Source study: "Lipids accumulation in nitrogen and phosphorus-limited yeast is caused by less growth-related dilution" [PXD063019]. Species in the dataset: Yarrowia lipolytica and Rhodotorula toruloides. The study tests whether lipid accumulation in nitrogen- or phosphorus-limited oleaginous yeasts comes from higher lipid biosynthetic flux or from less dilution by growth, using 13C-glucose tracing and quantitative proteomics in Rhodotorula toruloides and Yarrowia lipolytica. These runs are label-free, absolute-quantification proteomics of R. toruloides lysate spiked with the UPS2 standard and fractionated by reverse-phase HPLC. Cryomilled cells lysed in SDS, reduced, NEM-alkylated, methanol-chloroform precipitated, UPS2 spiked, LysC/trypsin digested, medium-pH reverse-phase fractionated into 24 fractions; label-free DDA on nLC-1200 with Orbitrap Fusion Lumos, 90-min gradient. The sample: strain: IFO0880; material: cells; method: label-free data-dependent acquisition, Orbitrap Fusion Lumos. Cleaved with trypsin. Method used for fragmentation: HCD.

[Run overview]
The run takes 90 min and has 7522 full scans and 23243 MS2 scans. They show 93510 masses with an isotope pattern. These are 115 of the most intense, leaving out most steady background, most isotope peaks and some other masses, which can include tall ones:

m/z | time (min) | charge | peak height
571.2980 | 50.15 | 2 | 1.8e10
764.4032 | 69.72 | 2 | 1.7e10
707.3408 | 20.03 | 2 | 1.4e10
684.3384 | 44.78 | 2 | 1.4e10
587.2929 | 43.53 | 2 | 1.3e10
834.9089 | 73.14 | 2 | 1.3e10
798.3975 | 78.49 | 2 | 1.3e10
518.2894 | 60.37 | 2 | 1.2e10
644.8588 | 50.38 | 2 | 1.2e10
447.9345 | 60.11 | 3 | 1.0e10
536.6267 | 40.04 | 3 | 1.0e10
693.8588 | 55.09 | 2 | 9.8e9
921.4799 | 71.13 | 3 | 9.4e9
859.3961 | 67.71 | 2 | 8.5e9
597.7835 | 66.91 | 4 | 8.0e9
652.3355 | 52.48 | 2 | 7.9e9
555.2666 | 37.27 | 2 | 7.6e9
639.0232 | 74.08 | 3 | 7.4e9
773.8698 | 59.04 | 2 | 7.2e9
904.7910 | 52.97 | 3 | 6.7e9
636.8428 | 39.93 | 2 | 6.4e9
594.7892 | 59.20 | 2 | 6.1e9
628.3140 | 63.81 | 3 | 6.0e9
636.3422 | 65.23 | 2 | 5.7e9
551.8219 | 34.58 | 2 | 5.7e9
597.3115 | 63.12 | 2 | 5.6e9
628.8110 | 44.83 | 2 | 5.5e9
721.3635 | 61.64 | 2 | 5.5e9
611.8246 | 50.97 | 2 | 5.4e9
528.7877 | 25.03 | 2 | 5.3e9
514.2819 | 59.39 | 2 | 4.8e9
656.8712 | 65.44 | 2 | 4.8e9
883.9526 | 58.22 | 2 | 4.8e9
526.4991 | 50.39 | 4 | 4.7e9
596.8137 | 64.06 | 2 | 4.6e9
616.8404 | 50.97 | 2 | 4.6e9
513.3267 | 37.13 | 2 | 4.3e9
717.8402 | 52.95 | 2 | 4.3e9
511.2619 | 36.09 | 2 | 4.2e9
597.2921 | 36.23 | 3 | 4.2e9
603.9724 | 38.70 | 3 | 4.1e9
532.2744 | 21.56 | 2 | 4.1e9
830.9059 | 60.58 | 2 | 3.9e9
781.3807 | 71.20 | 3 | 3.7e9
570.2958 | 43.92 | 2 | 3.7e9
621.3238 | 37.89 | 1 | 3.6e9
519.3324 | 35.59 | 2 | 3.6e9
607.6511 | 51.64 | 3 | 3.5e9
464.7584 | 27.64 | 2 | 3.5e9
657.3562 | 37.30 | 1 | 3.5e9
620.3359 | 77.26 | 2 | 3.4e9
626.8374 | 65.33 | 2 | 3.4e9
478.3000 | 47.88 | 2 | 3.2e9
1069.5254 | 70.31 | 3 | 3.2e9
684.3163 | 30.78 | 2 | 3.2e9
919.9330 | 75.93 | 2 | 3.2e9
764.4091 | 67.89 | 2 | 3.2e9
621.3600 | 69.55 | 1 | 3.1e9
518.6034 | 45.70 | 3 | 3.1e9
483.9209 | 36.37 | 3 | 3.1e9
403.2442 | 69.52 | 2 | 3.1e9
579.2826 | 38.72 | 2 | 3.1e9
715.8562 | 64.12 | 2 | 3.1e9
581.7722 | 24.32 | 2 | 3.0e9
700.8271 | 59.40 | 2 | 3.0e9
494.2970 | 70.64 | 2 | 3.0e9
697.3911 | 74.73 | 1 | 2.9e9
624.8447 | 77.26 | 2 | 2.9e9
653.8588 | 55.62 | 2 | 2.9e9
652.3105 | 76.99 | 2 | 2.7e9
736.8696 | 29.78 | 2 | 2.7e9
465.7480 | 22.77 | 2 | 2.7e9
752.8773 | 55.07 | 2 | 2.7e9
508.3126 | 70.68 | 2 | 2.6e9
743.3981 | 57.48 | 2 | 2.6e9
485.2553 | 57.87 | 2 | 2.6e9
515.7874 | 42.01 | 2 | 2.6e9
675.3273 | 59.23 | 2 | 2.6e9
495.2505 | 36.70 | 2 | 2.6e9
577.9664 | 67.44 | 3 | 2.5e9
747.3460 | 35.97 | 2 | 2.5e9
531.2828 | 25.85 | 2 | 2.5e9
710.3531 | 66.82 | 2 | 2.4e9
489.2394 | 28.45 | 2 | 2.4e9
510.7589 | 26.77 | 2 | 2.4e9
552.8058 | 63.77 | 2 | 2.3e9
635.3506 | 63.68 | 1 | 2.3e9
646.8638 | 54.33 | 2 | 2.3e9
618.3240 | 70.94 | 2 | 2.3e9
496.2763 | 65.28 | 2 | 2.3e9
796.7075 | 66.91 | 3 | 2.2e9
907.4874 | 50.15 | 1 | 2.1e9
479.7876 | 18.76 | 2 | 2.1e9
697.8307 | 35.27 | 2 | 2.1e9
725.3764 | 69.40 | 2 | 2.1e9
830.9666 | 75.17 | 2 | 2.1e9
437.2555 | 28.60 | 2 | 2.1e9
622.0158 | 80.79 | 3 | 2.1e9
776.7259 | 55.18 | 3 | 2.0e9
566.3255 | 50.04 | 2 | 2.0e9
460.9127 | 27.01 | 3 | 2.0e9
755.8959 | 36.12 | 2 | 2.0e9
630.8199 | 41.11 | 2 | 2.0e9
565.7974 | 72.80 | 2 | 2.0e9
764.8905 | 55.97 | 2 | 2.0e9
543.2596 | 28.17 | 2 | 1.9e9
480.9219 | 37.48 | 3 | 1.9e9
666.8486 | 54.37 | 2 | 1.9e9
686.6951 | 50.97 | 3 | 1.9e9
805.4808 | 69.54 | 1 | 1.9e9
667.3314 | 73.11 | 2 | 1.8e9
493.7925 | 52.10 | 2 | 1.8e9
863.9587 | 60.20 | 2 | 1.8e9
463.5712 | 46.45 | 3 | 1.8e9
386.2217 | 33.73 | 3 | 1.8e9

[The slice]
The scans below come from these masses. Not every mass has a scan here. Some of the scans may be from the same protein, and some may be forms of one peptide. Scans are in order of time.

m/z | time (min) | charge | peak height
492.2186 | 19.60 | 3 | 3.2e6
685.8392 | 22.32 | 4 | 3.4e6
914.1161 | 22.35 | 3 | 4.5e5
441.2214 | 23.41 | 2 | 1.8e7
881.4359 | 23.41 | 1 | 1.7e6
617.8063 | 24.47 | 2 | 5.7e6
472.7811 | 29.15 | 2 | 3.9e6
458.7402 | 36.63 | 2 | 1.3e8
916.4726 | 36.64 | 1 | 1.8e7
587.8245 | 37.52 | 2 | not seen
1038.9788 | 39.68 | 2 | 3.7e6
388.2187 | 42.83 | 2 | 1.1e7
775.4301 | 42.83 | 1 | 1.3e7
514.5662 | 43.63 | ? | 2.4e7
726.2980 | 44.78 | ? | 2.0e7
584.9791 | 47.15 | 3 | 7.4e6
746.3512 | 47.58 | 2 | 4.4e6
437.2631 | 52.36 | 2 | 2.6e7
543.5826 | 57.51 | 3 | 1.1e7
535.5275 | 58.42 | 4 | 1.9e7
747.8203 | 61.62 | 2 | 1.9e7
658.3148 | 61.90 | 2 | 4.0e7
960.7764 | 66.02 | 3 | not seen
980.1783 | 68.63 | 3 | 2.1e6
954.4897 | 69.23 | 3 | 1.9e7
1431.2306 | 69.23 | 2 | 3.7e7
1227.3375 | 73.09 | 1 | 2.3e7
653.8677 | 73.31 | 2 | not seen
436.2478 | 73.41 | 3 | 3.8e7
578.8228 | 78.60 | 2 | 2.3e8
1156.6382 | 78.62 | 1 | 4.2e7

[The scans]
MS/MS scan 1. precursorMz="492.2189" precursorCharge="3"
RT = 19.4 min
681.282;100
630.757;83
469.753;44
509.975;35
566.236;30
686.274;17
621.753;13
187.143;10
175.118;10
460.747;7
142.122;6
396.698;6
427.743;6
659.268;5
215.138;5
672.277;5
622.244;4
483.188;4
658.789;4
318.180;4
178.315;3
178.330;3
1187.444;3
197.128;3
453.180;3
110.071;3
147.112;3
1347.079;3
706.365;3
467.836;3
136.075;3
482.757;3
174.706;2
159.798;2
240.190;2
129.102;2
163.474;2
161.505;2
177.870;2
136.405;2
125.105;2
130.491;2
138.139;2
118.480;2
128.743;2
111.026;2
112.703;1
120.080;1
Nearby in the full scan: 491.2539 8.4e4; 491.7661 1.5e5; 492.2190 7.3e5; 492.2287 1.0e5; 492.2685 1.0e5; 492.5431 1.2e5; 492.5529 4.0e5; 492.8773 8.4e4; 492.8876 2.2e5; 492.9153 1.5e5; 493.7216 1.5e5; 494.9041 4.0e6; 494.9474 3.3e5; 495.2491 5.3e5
Identified fragments: no assignments
Match: unidentified

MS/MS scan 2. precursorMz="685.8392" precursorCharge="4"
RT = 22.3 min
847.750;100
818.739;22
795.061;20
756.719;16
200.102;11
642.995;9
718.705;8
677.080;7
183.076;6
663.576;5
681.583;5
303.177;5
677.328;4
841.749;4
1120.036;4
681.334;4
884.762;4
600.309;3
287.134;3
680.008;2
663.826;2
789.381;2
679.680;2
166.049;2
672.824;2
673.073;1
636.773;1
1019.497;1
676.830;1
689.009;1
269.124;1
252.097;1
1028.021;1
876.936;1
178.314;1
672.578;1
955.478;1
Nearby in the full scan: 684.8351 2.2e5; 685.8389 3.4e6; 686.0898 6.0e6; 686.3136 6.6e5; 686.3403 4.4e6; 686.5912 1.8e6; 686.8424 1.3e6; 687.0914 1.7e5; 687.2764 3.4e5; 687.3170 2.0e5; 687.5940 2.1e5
Identified fragments:
- b2-NH3, 183.076
- b2, 200.102
- b3-H2O, 269.124
- b3, 287.134
- y2, 303.177
- y17+++, 600.309
- y18+++, 642.995
- precursor-H2O++++, 681.334
- precursor-NH3++++, 681.583
- y20+++, 718.705
- y21+++, 756.719
- y22+++, 795.061
- y23+++, 818.739
- y24+++, 847.750
- y18-NH3++, 955.478
- y19-NH3++, 1019.497
- y19++, 1028.021
Match: AQSADNVQQTTSSAARPSPRPSAEQR
Confidence: probable, 90%

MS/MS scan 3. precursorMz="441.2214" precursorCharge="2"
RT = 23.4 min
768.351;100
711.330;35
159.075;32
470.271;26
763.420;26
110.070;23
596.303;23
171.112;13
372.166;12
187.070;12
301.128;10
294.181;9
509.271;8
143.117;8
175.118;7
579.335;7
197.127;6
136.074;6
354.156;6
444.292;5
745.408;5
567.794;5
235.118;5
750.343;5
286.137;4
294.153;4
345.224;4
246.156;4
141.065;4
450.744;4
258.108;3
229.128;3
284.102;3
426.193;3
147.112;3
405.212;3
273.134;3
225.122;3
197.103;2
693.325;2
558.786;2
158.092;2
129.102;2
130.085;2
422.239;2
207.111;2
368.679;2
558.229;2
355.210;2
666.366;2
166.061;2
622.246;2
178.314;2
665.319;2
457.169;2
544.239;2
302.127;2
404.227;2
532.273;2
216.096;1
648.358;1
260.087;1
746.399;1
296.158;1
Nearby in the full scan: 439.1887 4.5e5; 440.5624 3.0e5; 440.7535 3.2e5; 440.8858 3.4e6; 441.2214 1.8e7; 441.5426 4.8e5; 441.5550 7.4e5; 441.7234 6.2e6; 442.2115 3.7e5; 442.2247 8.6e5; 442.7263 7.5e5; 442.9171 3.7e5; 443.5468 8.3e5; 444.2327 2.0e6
Identified fragments:
- y1-H2O, 129.102
- y1-NH3, 130.085
- a2, 143.117
- y1, 147.112
- b2, 171.112
- SQ internal, 216.096
- GDS internal, 260.087
- b3, 286.137
- y2, 294.181
- y3-H2O, 404.227
- y3-NH3, 405.212
- y3, 422.239
- y4, 509.271
- y5, 596.303
- y6-H2O, 693.325
- y6, 711.330
- y7-H2O, 750.343
- y7, 768.351
Match: LGDSSQFK
Confidence: secure, 99%

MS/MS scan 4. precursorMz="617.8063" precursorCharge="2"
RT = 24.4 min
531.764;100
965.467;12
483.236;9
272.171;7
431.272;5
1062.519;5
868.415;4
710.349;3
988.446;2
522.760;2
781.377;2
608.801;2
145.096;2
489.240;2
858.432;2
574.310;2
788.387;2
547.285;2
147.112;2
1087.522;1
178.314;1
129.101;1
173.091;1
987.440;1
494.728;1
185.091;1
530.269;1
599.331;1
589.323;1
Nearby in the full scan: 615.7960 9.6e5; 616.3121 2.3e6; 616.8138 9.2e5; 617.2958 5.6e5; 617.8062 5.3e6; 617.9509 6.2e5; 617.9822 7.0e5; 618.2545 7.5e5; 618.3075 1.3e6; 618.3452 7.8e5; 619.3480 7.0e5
Identified fragments:
- a2, 145.096
- b2, 173.091
- PS internal, 185.091
- y2, 272.171
- y9++, 483.236
- y10-H2O++, 522.760
- y10++, 531.764
- y5, 547.285
- precursor-H2O++, 608.801
- y6, 710.349
- y7, 781.377
- y8, 868.415
- y9, 965.467
- y10, 1062.519
Match: TAPPSAYSSTPR
Confidence: secure, 99%

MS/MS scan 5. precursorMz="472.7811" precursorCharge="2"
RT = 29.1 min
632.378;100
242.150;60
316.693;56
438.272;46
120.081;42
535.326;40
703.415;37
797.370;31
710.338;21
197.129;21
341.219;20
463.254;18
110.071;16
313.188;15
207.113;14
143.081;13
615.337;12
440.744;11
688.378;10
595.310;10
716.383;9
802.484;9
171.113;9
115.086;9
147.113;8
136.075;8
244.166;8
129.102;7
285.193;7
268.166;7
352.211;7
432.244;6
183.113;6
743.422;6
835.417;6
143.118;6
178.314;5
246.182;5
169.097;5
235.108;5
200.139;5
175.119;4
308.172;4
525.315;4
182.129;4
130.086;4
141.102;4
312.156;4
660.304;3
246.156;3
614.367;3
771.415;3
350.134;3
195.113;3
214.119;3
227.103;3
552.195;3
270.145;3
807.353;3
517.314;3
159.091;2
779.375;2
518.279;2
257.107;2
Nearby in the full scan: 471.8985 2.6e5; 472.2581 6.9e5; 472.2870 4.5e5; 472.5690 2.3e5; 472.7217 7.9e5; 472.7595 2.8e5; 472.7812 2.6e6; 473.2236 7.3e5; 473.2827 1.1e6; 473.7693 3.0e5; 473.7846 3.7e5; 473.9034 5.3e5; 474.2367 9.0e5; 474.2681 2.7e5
Identified fragments:
- a2, 115.086
- y1-H2O, 129.102
- y1-NH3, 130.086
- AP-CO internal, 141.102
- b2, 143.081
- AV-CO internal, 143.118
- y1, 147.113
- AP internal, 169.097
- AV internal, 171.113
- PP internal, 195.113
- b3, 242.150
- y2, 244.166
- y5++, 268.166
- a4, 285.193
- b4, 313.188
- y6++, 316.693
- y3, 341.219
- y7++, 352.211
- y4, 438.272
- y5, 535.326
- y6, 632.378
- y7, 703.415
- y8, 802.484
Match: AAVAPPPPPK
Confidence: secure, 99%

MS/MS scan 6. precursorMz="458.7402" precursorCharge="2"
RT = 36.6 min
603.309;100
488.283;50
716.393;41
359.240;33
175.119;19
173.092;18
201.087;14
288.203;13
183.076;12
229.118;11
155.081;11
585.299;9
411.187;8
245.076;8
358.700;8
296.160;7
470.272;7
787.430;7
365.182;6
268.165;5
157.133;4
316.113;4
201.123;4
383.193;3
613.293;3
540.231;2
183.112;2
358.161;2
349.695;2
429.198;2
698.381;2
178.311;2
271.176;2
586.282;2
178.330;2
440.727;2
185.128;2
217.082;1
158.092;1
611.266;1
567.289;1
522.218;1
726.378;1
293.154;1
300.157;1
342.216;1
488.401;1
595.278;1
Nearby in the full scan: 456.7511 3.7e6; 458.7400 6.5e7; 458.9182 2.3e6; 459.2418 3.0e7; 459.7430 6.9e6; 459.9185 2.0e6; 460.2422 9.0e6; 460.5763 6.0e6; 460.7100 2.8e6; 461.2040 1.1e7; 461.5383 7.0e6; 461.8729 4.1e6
Identified fragments:
- AL-CO internal, 157.133
- y1-NH3, 158.092
- a2, 173.092
- y1, 175.119
- b2-H2O, 183.076
- AL internal, 185.128
- b2, 201.087
- LD-CO internal, 201.123
- DE-CO internal, 217.082
- LD internal, 229.118
- DE internal, 245.076
- y2-NH3, 271.176
- y2, 288.203
- y5-H2O++, 293.154
- b3-H2O, 296.160
- ALD internal, 300.157
- DEA internal, 316.113
- y3-NH3, 342.216
- y6-H2O++, 349.695
- LDE internal, 358.161
- y6++, 358.700
- y3, 359.240
- b4-H2O, 411.187
- b4, 429.198
- y4-H2O, 470.272
- y4, 488.283
- b5-H2O, 540.231
- y5-H2O, 585.299
- y5-NH3, 586.282
- y5, 603.309
- b6-H2O, 611.266
- y6-H2O, 698.381
- y6, 716.393
- y7, 787.430
Match: EALDEAIR
Confidence: secure, 99%

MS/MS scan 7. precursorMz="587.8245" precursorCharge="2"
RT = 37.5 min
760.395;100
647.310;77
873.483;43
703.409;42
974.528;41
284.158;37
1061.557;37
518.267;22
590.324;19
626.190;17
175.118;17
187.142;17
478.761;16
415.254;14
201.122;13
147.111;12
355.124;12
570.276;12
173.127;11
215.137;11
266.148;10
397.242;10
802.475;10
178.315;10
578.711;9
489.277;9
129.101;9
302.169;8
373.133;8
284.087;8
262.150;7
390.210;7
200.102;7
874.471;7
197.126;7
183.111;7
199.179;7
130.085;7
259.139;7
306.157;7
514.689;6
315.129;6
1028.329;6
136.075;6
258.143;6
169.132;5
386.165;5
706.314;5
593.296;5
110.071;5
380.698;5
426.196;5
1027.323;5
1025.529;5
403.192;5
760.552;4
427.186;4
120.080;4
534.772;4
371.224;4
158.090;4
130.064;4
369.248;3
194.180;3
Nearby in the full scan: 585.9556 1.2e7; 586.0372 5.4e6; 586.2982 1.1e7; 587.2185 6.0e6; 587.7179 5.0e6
Identified fragments:
- y1-NH3, 158.090
- a2, 173.127
- y1, 175.118
- b2-H2O, 183.111
- TL-CO internal, 187.142
- TL-H2O internal, 197.126
- b2, 201.122
- TL internal, 215.137
- y2, 262.150
- b3-H2O, 284.158
- b3, 302.169
- y6++, 380.698
- EQQ internal, 386.165
- y3, 390.210
- b4-H2O, 397.242
- b4, 415.254
- y8-H2O++, 478.761
- y4, 518.267
- y5, 647.310
- y6, 760.395
- y7, 873.483
- y8, 974.528
- y9, 1061.557
Match: ISTLIEQQSR
Confidence: secure, 99%

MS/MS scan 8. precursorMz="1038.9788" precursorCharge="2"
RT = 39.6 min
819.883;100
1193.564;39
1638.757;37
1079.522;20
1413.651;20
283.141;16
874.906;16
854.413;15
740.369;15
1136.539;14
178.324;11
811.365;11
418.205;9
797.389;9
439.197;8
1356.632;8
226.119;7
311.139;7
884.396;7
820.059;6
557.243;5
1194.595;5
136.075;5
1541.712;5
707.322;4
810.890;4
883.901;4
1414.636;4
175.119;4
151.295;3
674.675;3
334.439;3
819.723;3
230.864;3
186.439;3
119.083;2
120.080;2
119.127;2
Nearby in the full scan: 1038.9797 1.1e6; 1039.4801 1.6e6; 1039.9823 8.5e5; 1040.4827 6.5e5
Identified fragments:
- F immonium, 120.080
- Y immonium, 136.075
- y1, 175.119
- QP internal, 226.119
- a2, 283.141
- b2, 311.139
- y4, 418.205
- b3, 439.197
- y15++, 707.322
- y7, 740.369
- y8, 797.389
- y17-NH3++, 811.365
- y17++, 819.883
- y9, 854.413
- y18-H2O++, 874.906
- b7, 884.396
- y11, 1079.522
- y12, 1136.539
- y13, 1193.564
- y14, 1356.632
- y15, 1413.651
- y16, 1541.712
- y17, 1638.757
Match: FYQPQGYGGPQGGPPQGGER
Confidence: secure, 99%

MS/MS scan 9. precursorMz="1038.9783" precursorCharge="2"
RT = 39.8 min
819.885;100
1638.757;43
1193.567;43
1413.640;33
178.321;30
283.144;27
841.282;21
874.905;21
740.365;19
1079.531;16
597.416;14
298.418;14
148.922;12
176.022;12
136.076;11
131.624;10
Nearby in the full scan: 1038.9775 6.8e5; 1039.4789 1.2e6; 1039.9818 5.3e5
Same precursor as scan 8 and at about the same time. Shared peaks include scan 8's y7, y11, y13, y15, y17 and y17++.
Identified fragments:
- Y immonium, 136.076
- a2, 283.144
- y7, 740.365
- y17++, 819.885
- y18-H2O++, 874.905
- y11, 1079.531
- y13, 1193.567
- y15, 1413.640
- y17, 1638.757
Match: FYQPQGYGGPQGGPPQGGER
Confidence: probable, 90%

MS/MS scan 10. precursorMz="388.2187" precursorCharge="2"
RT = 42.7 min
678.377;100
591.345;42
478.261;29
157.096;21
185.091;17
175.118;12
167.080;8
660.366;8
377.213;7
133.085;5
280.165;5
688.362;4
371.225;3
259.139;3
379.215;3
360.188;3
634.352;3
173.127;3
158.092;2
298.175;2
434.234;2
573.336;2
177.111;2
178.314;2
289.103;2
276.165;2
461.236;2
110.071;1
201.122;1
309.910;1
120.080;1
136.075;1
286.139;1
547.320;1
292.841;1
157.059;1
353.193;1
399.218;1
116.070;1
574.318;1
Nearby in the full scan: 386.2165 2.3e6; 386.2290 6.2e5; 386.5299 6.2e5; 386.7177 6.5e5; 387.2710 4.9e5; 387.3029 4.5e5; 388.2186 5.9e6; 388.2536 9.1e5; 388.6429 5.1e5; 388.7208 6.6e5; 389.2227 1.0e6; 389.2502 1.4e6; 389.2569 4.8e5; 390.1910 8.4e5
Identified fragments:
- a2, 157.096
- y1-NH3, 158.092
- b2-H2O, 167.080
- SL-CO internal, 173.127
- y1, 175.118
- b2, 185.091
- SL internal, 201.122
- y2-NH3, 259.139
- y2, 276.165
- b3-H2O, 280.165
- b3, 298.175
- y3-NH3, 360.188
- a4, 371.225
- y3, 377.213
- precursor-H2O++, 379.215
- b4, 399.218
- y4-NH3, 461.236
- y4, 478.261
- y5-H2O, 573.336
- y5-NH3, 574.318
- y5, 591.345
- y6-H2O, 660.366
- y6, 678.377
Match: PSLTTTR
Confidence: secure, 99%

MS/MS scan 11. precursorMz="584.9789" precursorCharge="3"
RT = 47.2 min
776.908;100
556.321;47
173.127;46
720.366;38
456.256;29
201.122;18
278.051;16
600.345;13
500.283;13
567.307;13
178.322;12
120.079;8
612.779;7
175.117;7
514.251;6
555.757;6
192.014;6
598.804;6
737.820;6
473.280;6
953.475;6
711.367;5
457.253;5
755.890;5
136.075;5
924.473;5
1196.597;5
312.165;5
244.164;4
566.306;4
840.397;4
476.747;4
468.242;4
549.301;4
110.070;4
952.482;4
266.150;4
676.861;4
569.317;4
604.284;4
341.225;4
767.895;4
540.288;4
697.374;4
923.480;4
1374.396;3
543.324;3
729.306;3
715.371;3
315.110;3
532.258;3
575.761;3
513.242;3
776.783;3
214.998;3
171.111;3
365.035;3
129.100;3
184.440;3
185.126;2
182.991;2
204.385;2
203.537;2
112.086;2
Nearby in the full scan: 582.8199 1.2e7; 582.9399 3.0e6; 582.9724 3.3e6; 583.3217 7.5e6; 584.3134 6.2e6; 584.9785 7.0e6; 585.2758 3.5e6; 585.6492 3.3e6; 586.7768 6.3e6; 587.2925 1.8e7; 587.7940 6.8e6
Identified fragments:
- R-NH3 immonium, 112.086
- a2, 173.127
- y1, 175.117
- b2, 201.122
- y5, 543.324
- y12++, 598.804
- y6, 600.345
- y13++, 676.861
- y7-H2O, 697.374
- y14-H2O++, 711.367
- y7, 715.371
- y14++, 720.366
- y15-H2O++, 767.895
- y15++, 776.908
- y12, 1196.597
Match: SLLSRPPSAEDGPSALR
Confidence: secure, 99%

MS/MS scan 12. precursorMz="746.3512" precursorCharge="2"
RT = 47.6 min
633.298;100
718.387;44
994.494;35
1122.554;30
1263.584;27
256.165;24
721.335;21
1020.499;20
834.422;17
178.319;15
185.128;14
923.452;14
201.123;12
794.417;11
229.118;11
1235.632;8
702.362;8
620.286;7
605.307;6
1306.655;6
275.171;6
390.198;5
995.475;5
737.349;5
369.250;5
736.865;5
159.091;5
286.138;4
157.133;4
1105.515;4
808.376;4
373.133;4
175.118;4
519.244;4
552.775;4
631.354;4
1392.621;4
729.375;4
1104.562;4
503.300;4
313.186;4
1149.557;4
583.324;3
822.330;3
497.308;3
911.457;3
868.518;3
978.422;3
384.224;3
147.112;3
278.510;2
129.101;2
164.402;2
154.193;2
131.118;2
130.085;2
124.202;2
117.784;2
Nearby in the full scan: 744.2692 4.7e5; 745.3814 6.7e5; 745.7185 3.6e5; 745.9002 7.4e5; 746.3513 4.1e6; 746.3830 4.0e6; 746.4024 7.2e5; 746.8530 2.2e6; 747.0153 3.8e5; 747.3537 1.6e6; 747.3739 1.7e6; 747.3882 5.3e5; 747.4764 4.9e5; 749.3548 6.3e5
Identified fragments:
- y1-H2O, 129.101
- y1-NH3, 130.085
- y1, 147.112
- W immonium, 159.091
- a2, 201.123
- b2, 229.118
- y3, 275.171
- b3, 286.138
- EGGE internal, 373.133
- y4, 390.198
- y5, 519.244
- y6, 620.286
- y7, 721.335
- precursor-H2O++, 737.349
- y8, 834.422
- y9, 1020.499
- y10, 1149.557
- y12, 1263.584
- y13, 1392.621
Match: VEGGEWLTTEDGAK
Confidence: secure, 99%

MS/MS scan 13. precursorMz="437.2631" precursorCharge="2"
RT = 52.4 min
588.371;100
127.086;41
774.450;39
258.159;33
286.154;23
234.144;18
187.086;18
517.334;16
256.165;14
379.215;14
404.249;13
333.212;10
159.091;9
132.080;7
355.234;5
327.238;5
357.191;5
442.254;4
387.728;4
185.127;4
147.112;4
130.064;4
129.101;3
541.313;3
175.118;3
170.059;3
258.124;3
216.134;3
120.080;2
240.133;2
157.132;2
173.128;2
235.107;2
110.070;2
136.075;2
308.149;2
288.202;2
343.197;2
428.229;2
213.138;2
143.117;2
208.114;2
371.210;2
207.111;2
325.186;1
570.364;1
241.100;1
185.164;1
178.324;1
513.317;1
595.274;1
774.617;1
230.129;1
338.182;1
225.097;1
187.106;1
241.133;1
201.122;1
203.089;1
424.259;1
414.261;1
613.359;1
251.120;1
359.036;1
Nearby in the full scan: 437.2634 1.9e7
Identified fragments:
- y1-H2O, 129.101
- y1, 147.112
- AL-CO internal, 157.132
- W immonium, 159.091
- AL internal, 185.127
- VS internal, 187.106
- y2-H2O, 216.134
- WA-CO internal, 230.129
- y2, 234.144
- ALA internal, 256.165
- WA internal, 258.124
- a2, 258.159
- b2, 286.154
- y3, 333.212
- ALAV internal, 355.234
- b3, 357.191
- y7-NH3++, 379.215
- y7++, 387.728
- y4, 404.249
- a5, 513.317
- y5, 517.334
- b5, 541.313
- y6-H2O, 570.364
- y6, 588.371
- y7, 774.450
Match: VWALAVSK
Confidence: secure, 99%

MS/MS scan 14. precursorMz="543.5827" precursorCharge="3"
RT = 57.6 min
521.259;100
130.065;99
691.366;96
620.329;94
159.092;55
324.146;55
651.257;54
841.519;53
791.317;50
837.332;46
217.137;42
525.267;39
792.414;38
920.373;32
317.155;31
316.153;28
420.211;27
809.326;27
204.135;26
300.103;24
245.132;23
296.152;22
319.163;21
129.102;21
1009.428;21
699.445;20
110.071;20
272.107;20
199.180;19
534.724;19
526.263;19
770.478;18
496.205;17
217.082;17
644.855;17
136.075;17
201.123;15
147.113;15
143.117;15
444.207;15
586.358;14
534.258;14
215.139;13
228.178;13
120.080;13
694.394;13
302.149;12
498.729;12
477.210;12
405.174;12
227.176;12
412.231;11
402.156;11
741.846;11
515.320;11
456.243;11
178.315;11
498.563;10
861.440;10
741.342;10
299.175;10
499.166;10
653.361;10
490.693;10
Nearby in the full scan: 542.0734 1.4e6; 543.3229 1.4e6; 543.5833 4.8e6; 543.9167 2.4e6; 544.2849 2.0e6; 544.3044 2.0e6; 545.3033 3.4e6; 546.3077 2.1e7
Identified fragments:
- H immonium, 110.071
- y1-H2O, 129.102
- y1, 147.113
- W immonium, 159.092
- VT internal, 201.123
- y2, 204.135
- TD internal, 217.082
- a2, 296.152
- y3, 319.163
- b2, 324.146
- y4, 420.211
- b8-H2O++, 496.205
- y5, 521.259
- y6, 620.329
- b5, 651.257
- y7, 691.366
- y8, 792.414
- b6, 837.332
- b7-H2O, 920.373
- b8, 1009.428
Match: HWPDDWTAVTTDGK
Confidence: secure, 99%

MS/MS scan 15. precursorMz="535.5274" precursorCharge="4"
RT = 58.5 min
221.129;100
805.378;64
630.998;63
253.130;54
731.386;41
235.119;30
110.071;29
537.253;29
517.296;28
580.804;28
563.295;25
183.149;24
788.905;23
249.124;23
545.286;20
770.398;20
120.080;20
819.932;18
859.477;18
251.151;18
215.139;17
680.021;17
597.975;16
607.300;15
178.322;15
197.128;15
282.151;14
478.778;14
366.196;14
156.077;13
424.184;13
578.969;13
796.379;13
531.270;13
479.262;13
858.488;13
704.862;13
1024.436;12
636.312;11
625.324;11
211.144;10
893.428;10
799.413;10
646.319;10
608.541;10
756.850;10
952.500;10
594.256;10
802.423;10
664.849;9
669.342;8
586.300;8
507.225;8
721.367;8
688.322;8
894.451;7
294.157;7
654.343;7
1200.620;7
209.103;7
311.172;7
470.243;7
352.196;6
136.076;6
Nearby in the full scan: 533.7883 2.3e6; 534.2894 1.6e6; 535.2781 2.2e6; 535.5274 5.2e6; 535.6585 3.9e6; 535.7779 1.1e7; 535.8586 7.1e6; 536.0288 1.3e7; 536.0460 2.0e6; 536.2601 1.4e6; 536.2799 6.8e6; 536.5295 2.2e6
Identified fragments:
- H immonium, 110.071
- F immonium, 120.080
- y1, 156.077
- VP internal, 197.128
- HA internal, 209.103
- a2, 221.129
- y2-H2O, 235.119
- b2, 249.124
- y2, 253.130
- y5++, 282.151
- VGH internal, 294.157
- PNV internal, 311.172
- y3, 352.196
- y7++, 366.196
- y9++, 470.243
- PAPNV internal, 479.262
- precursor-NH3++++, 531.270
- y5, 563.295
- y16+++, 578.969
- y17+++, 597.975
- y18+++, 630.998
- b12++, 669.342
- y19+++, 680.021
- b13++, 704.862
- y13++, 721.367
- y7, 731.386
- b15++, 788.905
- y15++, 799.413
- y8, 802.423
- b17++, 894.451
- b11, 1200.620
Match: TFVGHGVNQLFHAPAPNVPH
Confidence: secure, 99%

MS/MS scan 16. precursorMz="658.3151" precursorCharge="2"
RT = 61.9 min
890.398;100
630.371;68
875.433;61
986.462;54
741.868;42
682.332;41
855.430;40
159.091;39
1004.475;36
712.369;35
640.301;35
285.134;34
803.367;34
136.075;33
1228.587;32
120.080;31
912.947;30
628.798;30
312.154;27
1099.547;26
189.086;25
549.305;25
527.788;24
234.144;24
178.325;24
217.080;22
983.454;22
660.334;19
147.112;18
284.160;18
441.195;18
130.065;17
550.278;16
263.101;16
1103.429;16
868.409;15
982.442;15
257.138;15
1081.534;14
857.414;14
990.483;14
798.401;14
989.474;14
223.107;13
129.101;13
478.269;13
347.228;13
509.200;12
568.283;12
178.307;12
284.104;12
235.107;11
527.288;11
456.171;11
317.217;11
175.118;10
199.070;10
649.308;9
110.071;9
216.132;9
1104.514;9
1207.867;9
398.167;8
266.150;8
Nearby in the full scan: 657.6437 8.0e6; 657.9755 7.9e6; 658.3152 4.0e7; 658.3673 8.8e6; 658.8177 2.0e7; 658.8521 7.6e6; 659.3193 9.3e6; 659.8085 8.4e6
Identified fragments: no assignments
Match: unidentified

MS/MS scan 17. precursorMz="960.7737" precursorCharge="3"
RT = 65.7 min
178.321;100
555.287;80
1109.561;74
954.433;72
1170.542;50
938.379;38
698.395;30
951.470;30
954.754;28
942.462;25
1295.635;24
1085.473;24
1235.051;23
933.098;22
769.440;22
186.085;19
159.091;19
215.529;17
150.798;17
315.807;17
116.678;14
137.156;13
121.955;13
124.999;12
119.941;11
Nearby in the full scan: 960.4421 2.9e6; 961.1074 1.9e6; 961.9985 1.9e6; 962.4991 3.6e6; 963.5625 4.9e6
Identified fragments:
- W immonium, 159.091
- y11++, 555.287
- y7, 698.395
- y8, 769.440
- precursor-H2O+++, 954.433
- precursor-NH3+++, 954.754
- y19++, 1085.473
- y11, 1109.561
- y21++, 1170.542
- y22++, 1235.051
- y13, 1295.635
Match: QPGQEGLM(ox)C(nem)EALWADPQDAPGRGPSK with an M+1 precursor
Confidence: favoured, 65%
Could also be: QPGQEGLMC(nem)EALW(ox)ADPQDAPGRGPSK with an M+1 precursor, outside chance, 25%

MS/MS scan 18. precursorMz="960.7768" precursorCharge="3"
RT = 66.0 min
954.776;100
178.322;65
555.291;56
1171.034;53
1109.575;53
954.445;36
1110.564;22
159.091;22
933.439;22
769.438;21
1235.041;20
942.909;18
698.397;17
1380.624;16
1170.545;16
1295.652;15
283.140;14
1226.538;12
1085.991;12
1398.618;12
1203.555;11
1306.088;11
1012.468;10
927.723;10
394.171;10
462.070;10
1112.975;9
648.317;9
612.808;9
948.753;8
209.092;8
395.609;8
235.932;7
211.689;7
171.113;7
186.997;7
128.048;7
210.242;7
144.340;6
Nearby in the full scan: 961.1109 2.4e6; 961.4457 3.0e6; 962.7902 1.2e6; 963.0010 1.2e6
Identified fragments:
- W immonium, 159.091
- GL internal, 171.113
- b2-NH3, 209.092
- b3, 283.140
- b4-NH3, 394.171
- y11++, 555.291
- y12++, 612.808
- y13++, 648.317
- y7, 698.397
- y8, 769.438
- precursor-H2O+++, 954.445
- precursor-NH3+++, 954.776
- y11, 1109.575
- y21++, 1170.545
- y22-NH3++, 1226.538
- y22++, 1235.041
- y13, 1295.652
- b12, 1398.618
Match: QPGQEGLM(ox)C(nem)EALWADPQDAPGRGPSK with an M+1 precursor
Confidence: favoured, 75%
Could also be: QPGQEGLMC(nem)EALW(ox)ADPQDAPGRGPSK with an M+1 precursor, outside chance, 10%

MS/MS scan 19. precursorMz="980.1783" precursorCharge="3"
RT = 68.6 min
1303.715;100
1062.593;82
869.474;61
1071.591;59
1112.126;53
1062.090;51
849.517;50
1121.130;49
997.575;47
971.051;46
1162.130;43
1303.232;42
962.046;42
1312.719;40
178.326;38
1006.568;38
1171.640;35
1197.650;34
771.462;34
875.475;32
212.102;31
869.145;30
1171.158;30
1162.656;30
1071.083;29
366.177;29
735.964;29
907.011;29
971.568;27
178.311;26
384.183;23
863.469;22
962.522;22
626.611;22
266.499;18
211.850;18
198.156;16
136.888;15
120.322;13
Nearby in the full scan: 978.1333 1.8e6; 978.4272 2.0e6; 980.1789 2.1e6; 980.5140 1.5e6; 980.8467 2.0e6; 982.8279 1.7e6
Identified fragments:
- PN internal, 212.102
- PNAT internal, 384.183
- y16++, 771.462
- y18++, 849.517
- y19++, 907.011
- y21-H2O++, 962.046
- y21-NH3++, 962.522
- y21++, 971.051
- y22-H2O++, 997.575
- y22++, 1006.568
- y23-H2O++, 1062.090
- y23-NH3++, 1062.593
- y23++, 1071.083
- y23++ iso1, 1071.591
- y24-NH3++, 1112.126
- y25-H2O++, 1162.130
- y25-NH3++, 1162.656
- y25++, 1171.158
- y26-H2O++, 1197.650
- y28-H2O++, 1303.232
- y28-NH3++, 1303.715
Match: SC(nem)PNATVEAGADGVAPVAPVPVAARPLGAR
Confidence: uncertain, 60%

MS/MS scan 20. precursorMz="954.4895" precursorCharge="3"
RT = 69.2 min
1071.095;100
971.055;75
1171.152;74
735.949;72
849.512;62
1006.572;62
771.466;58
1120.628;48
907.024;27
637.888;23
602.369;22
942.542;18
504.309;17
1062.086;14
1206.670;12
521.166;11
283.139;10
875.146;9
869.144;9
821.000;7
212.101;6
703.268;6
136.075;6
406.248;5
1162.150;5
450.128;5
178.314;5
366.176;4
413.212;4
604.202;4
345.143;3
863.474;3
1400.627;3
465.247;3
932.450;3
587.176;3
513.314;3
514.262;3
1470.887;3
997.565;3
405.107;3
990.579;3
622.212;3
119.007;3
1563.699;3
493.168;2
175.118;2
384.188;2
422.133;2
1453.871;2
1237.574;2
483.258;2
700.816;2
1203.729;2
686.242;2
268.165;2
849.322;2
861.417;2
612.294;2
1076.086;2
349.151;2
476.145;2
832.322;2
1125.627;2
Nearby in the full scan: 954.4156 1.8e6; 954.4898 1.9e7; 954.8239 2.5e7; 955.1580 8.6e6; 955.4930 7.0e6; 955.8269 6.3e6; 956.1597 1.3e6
Identified fragments:
- y1, 175.118
- PN internal, 212.101
- VAP internal, 268.165
- PNA internal, 283.139
- PNAT internal, 384.188
- y8++, 406.248
- a4, 422.133
- b4, 450.128
- PNATV internal, 483.258
- a5, 493.168
- y10++, 504.309
- y5, 513.314
- b5, 521.166
- y12++, 602.369
- b6-H2O, 604.202
- PNATVE internal, 612.294
- b6, 622.212
- y13++, 637.888
- b7-H2O, 703.268
- y15++, 735.949
- y16++, 771.466
- y17++, 821.000
- y18++, 849.512
- y28+++, 875.146
- y19++, 907.024
- y20++, 942.542
- y21++, 971.055
- y10-NH3, 990.579
- y22-H2O++, 997.565
- y22++, 1006.572
- y23-H2O++, 1062.086
- y23++, 1071.095
- y24++, 1120.628
- y25-H2O++, 1162.150
- y25++, 1171.152
- y12, 1203.729
- y26++, 1206.670
- y15-NH3, 1453.871
- y15, 1470.887
Match: SC(triox)PNATVEAGADGVAPVAPVPVAARPLGAR
Confidence: probable, 85%

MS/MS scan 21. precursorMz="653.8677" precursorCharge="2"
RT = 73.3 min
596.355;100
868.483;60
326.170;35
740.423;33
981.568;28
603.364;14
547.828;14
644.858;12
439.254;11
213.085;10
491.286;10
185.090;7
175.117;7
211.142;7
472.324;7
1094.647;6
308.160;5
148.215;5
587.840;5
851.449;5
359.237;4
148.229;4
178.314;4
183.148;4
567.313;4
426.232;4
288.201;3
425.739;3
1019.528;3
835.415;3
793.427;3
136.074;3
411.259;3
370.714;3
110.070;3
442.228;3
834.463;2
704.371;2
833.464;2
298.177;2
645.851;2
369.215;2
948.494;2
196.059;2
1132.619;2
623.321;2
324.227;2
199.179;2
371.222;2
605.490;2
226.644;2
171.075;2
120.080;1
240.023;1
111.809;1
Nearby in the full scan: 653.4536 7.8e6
Identified fragments:
- H immonium, 110.070
- y1, 175.117
- PL-CO internal, 183.148
- a2, 185.090
- PL internal, 211.142
- b2, 213.085
- y2, 288.201
- a3, 298.177
- b3-H2O, 308.160
- PLI internal, 324.227
- b3, 326.170
- y3, 359.237
- y6++, 370.714
- a4, 411.259
- y7-NH3++, 426.232
- b4, 439.254
- y4, 472.324
- y8++, 491.286
- y9++, 547.828
- b5, 567.313
- y10-NH3++, 587.840
- y10++, 596.355
- y5, 603.364
- precursor-H2O++, 644.858
- b6, 704.371
- y6, 740.423
- b7, 835.415
- y7-NH3, 851.449
- y7, 868.483
- b8, 948.494
- y8, 981.568
- b9, 1019.528
- y9, 1094.647
- b10, 1132.619
Match: DPLIQHMLALR
Confidence: secure, 99%

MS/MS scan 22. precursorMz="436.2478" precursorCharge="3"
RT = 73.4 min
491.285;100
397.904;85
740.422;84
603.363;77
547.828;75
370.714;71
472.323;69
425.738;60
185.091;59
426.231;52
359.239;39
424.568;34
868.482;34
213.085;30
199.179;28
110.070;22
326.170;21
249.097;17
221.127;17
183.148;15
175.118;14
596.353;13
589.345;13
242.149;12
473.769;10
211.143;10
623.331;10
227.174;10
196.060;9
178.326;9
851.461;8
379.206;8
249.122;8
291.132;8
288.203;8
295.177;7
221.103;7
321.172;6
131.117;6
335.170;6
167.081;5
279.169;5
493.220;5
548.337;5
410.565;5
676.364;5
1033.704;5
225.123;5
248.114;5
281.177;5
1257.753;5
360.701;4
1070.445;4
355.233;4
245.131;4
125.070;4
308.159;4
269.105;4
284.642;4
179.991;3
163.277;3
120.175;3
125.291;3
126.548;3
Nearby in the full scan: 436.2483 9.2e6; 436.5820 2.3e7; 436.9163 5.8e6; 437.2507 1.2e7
Same neutral mass as scan 21, at another charge and at about the same time. Recurring here: that scan's y4, y5, y6, y6++, y7, y8++, y9++ and y10++.
Identified fragments:
- H immonium, 110.070
- y1, 175.118
- PL-CO internal, 183.148
- a2, 185.091
- LI-CO internal, 199.179
- PL internal, 211.143
- b2, 213.085
- LI internal, 227.174
- IQ internal, 242.149
- ML internal, 245.131
- HM internal, 269.105
- y2, 288.203
- b3-H2O, 308.159
- b3, 326.170
- LIQ internal, 355.233
- y3, 359.239
- y6++, 370.714
- IQH internal, 379.206
- y10+++, 397.904
- y7-NH3++, 426.231
- y4, 472.323
- y8++, 491.285
- y9++, 547.828
- PLIQH internal, 589.345
- y10++, 596.353
- y5, 603.363
- y6, 740.422
- y7-NH3, 851.461
- y7, 868.482
Match: DPLIQHMLALR
Confidence: secure, 99%

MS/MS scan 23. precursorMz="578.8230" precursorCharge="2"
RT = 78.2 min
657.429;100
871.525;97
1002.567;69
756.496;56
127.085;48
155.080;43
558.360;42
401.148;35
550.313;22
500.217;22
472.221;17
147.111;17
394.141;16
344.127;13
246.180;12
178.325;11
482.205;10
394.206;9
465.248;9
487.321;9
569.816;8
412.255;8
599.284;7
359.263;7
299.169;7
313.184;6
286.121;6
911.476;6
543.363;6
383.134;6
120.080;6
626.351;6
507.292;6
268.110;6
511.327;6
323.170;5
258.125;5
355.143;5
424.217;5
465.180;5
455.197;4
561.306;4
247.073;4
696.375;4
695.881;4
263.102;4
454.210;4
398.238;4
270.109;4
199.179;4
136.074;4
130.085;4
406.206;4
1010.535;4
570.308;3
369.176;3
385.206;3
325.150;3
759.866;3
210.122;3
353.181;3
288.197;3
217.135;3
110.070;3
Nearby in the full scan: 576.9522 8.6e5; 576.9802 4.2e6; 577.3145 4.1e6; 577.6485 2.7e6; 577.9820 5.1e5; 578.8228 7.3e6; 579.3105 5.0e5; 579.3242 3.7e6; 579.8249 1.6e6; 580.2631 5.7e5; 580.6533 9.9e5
Identified fragments:
- a2, 127.085
- y1-NH3, 130.085
- y1, 147.111
- b2, 155.080
- y2, 246.180
- MD internal, 247.073
- a3, 258.125
- b3-H2O, 268.110
- b3, 286.121
- VAQ internal, 299.169
- AQI internal, 313.184
- PMD internal, 344.127
- y3, 359.263
- b4-H2O, 383.134
- DVVA internal, 385.206
- VVAQ internal, 398.238
- b4, 401.148
- VAQI internal, 412.255
- a5, 472.221
- b5-H2O, 482.205
- y4, 487.321
- b5, 500.217
- y10++, 550.313
- y5, 558.360
- precursor-H2O++, 569.816
- precursor-NH3++, 570.308
- b6, 599.284
- y6, 657.429
- y7, 756.496
- y8, 871.525
- b9, 911.476
- y9, 1002.567
- b10, 1010.535
Match: GPMDVVAQIVK
Confidence: secure, 99%

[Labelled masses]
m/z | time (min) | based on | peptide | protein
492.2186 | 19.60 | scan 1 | not assigned | -
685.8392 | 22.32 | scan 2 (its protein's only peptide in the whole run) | AQSADNVQQTTSSAARPSPRPSAEQR | BY PROTMAP: gi|647401781|emb|CDR48136.1| RHTO0S16e02036g1_1 [Rhodosporidium toruloides] (A0A0K3C8L9) (rests on one peptide)
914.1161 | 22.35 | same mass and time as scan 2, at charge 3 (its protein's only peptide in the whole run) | AQSADNVQQTTSSAARPSPRPSAEQR | BY PROTMAP: gi|647401781|emb|CDR48136.1| RHTO0S16e02036g1_1 [Rhodosporidium toruloides] (A0A0K3C8L9) (rests on one peptide)
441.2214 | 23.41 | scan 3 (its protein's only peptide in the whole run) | LGDSSQFK | Uncharacterized protein (A0A0K3CS32) (rests on one peptide)
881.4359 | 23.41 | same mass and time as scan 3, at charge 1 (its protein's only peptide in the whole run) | LGDSSQFK | Uncharacterized protein (A0A0K3CS32) (rests on one peptide)
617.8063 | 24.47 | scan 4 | TAPPSAYSSTPR | BY PROTMAP: gi|342321487|gb|EGU13420.1| Proteophosphoglycan 5 [Rhodotorula glutinis ATCC 204091] (A0A0K3CI96)
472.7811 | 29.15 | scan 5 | AAVAPPPPPK | a variant or close relative of Methionine aminopeptidase (A0A2T0A7N9)
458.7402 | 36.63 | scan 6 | EALDEAIR | Methionine aminopeptidase (A0A2T0A7N9)
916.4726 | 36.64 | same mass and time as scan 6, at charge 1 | EALDEAIR | Methionine aminopeptidase (A0A2T0A7N9)
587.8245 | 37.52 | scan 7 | ISTLIEQQSR | BY PROTMAP: gi|342321487|gb|EGU13420.1| Proteophosphoglycan 5 [Rhodotorula glutinis ATCC 204091] (A0A0K3CI96)
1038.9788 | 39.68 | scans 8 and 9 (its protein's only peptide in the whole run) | FYQPQGYGGPQGGPPQGGER | Cysteine-rich transmembrane CYSTM domain-containing protein (A0A511KQE8) (rests on one peptide)
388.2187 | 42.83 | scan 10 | PSLTTTR | BY PROTMAP: gi|472586778|gb|EMS24297.1| U3 small nucleolar RNA-associated protein 13 [Rhodosporidium toruloides NP11] gi|647398191|emb|CDR41850.1| RHTO0S06e07074g1_1 [Rhodosporidium toruloides] (A0A0K3CG26)
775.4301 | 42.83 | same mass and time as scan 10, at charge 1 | PSLTTTR | BY PROTMAP: gi|472586778|gb|EMS24297.1| U3 small nucleolar RNA-associated protein 13 [Rhodosporidium toruloides NP11] gi|647398191|emb|CDR41850.1| RHTO0S06e07074g1_1 [Rhodosporidium toruloides] (A0A0K3CG26)
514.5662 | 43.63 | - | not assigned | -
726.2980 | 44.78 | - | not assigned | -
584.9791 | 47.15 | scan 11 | SLLSRPPSAEDGPSALR | BY PROTMAP: gi|472586778|gb|EMS24297.1| U3 small nucleolar RNA-associated protein 13 [Rhodosporidium toruloides NP11] gi|647398191|emb|CDR41850.1| RHTO0S06e07074g1_1 [Rhodosporidium toruloides] (A0A0K3CG26)
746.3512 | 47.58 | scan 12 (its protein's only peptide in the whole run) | VEGGEWLTTEDGAK | Mitochondrial protein (A0A0K3CFL5) (rests on one peptide)
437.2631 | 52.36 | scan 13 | VWALAVSK | BY PROTMAP: gi|472586778|gb|EMS24297.1| U3 small nucleolar RNA-associated protein 13 [Rhodosporidium toruloides NP11] gi|647398191|emb|CDR41850.1| RHTO0S06e07074g1_1 [Rhodosporidium toruloides] (A0A0K3CG26)
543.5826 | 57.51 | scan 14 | HWPDDWTAVTTDGK | Methionine aminopeptidase (A0A2T0A7N9)
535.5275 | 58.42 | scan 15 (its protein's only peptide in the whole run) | TFVGHGVNQLFHAPAPNVPH | Methionine aminopeptidase (A0A0K3CER6) (rests on one peptide)
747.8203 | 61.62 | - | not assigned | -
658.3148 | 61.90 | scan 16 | not assigned | -
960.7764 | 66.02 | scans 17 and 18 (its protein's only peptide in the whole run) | QPGQEGLM(ox)C(nem)EALWADPQDAPGRGPSK with an M+1 precursor (site uncertain) | Serine/threonine-protein phosphatase (A0A0K3CIF2) (rests on one peptide)
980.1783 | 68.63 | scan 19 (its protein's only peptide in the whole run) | SC(nem)PNATVEAGADGVAPVAPVPVAARPLGAR (uncertain) | BY PROTMAP: gi|647395273|emb|CDR36563.1| RHTO0S02e03840g1_1 [Rhodosporidium toruloides] (A0A0K3CI80), if the peptide is right (rests on one peptide)
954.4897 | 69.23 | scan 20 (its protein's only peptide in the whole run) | SC(triox)PNATVEAGADGVAPVAPVPVAARPLGAR | BY PROTMAP: gi|647395273|emb|CDR36563.1| RHTO0S02e03840g1_1 [Rhodosporidium toruloides] (A0A0K3CI80) (rests on one peptide)
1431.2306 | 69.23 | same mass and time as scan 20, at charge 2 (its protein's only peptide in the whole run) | SC(triox)PNATVEAGADGVAPVAPVPVAARPLGAR | BY PROTMAP: gi|647395273|emb|CDR36563.1| RHTO0S02e03840g1_1 [Rhodosporidium toruloides] (A0A0K3CI80) (rests on one peptide)
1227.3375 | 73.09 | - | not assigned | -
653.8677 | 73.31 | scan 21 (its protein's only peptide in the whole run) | DPLIQHMLALR | Gti1/Pac2 family-domain containing protein (A0A2T0A038) (rests on one peptide)
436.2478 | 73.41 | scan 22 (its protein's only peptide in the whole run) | DPLIQHMLALR | Gti1/Pac2 family-domain containing protein (A0A2T0A038) (rests on one peptide)
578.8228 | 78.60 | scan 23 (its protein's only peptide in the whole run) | GPMDVVAQIVK | Mitochondrial carrier (A0A2S9ZZB0) (rests on one peptide)
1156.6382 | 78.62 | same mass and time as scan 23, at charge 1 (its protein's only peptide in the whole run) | GPMDVVAQIVK | Mitochondrial carrier (A0A2S9ZZB0) (rests on one peptide)

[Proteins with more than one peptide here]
- Scans 4 and 7: 2 peptides of BY PROTMAP: gi|342321487|gb|EGU13420.1| Proteophosphoglycan 5 [Rhodotorula glutinis ATCC 204091] (FGENESH: predicted gene_8.404, A0A0K3CI96). These scans cover residues 861-872 and 978-987 of its 1324 residues.
- Scans 5, 6 and 14: 3 peptides of Methionine aminopeptidase (AAT19DRAFT_15609, A0A2T0A7N9) or of its close relatives.
- Scans 10, 11 and 13: 3 peptides of BY PROTMAP: gi|472586778|gb|EMS24297.1| U3 small nucleolar RNA-associated protein 13 [Rhodosporidium toruloides NP11] gi|647398191|emb|CDR41850.1| RHTO0S06e07074g1_1 [Rhodosporidium toruloides] (FGENESH: predicted gene_3.463, A0A0K3CG26). These scans cover residues 337-343, 486-502 and 652-659 of its 916 residues.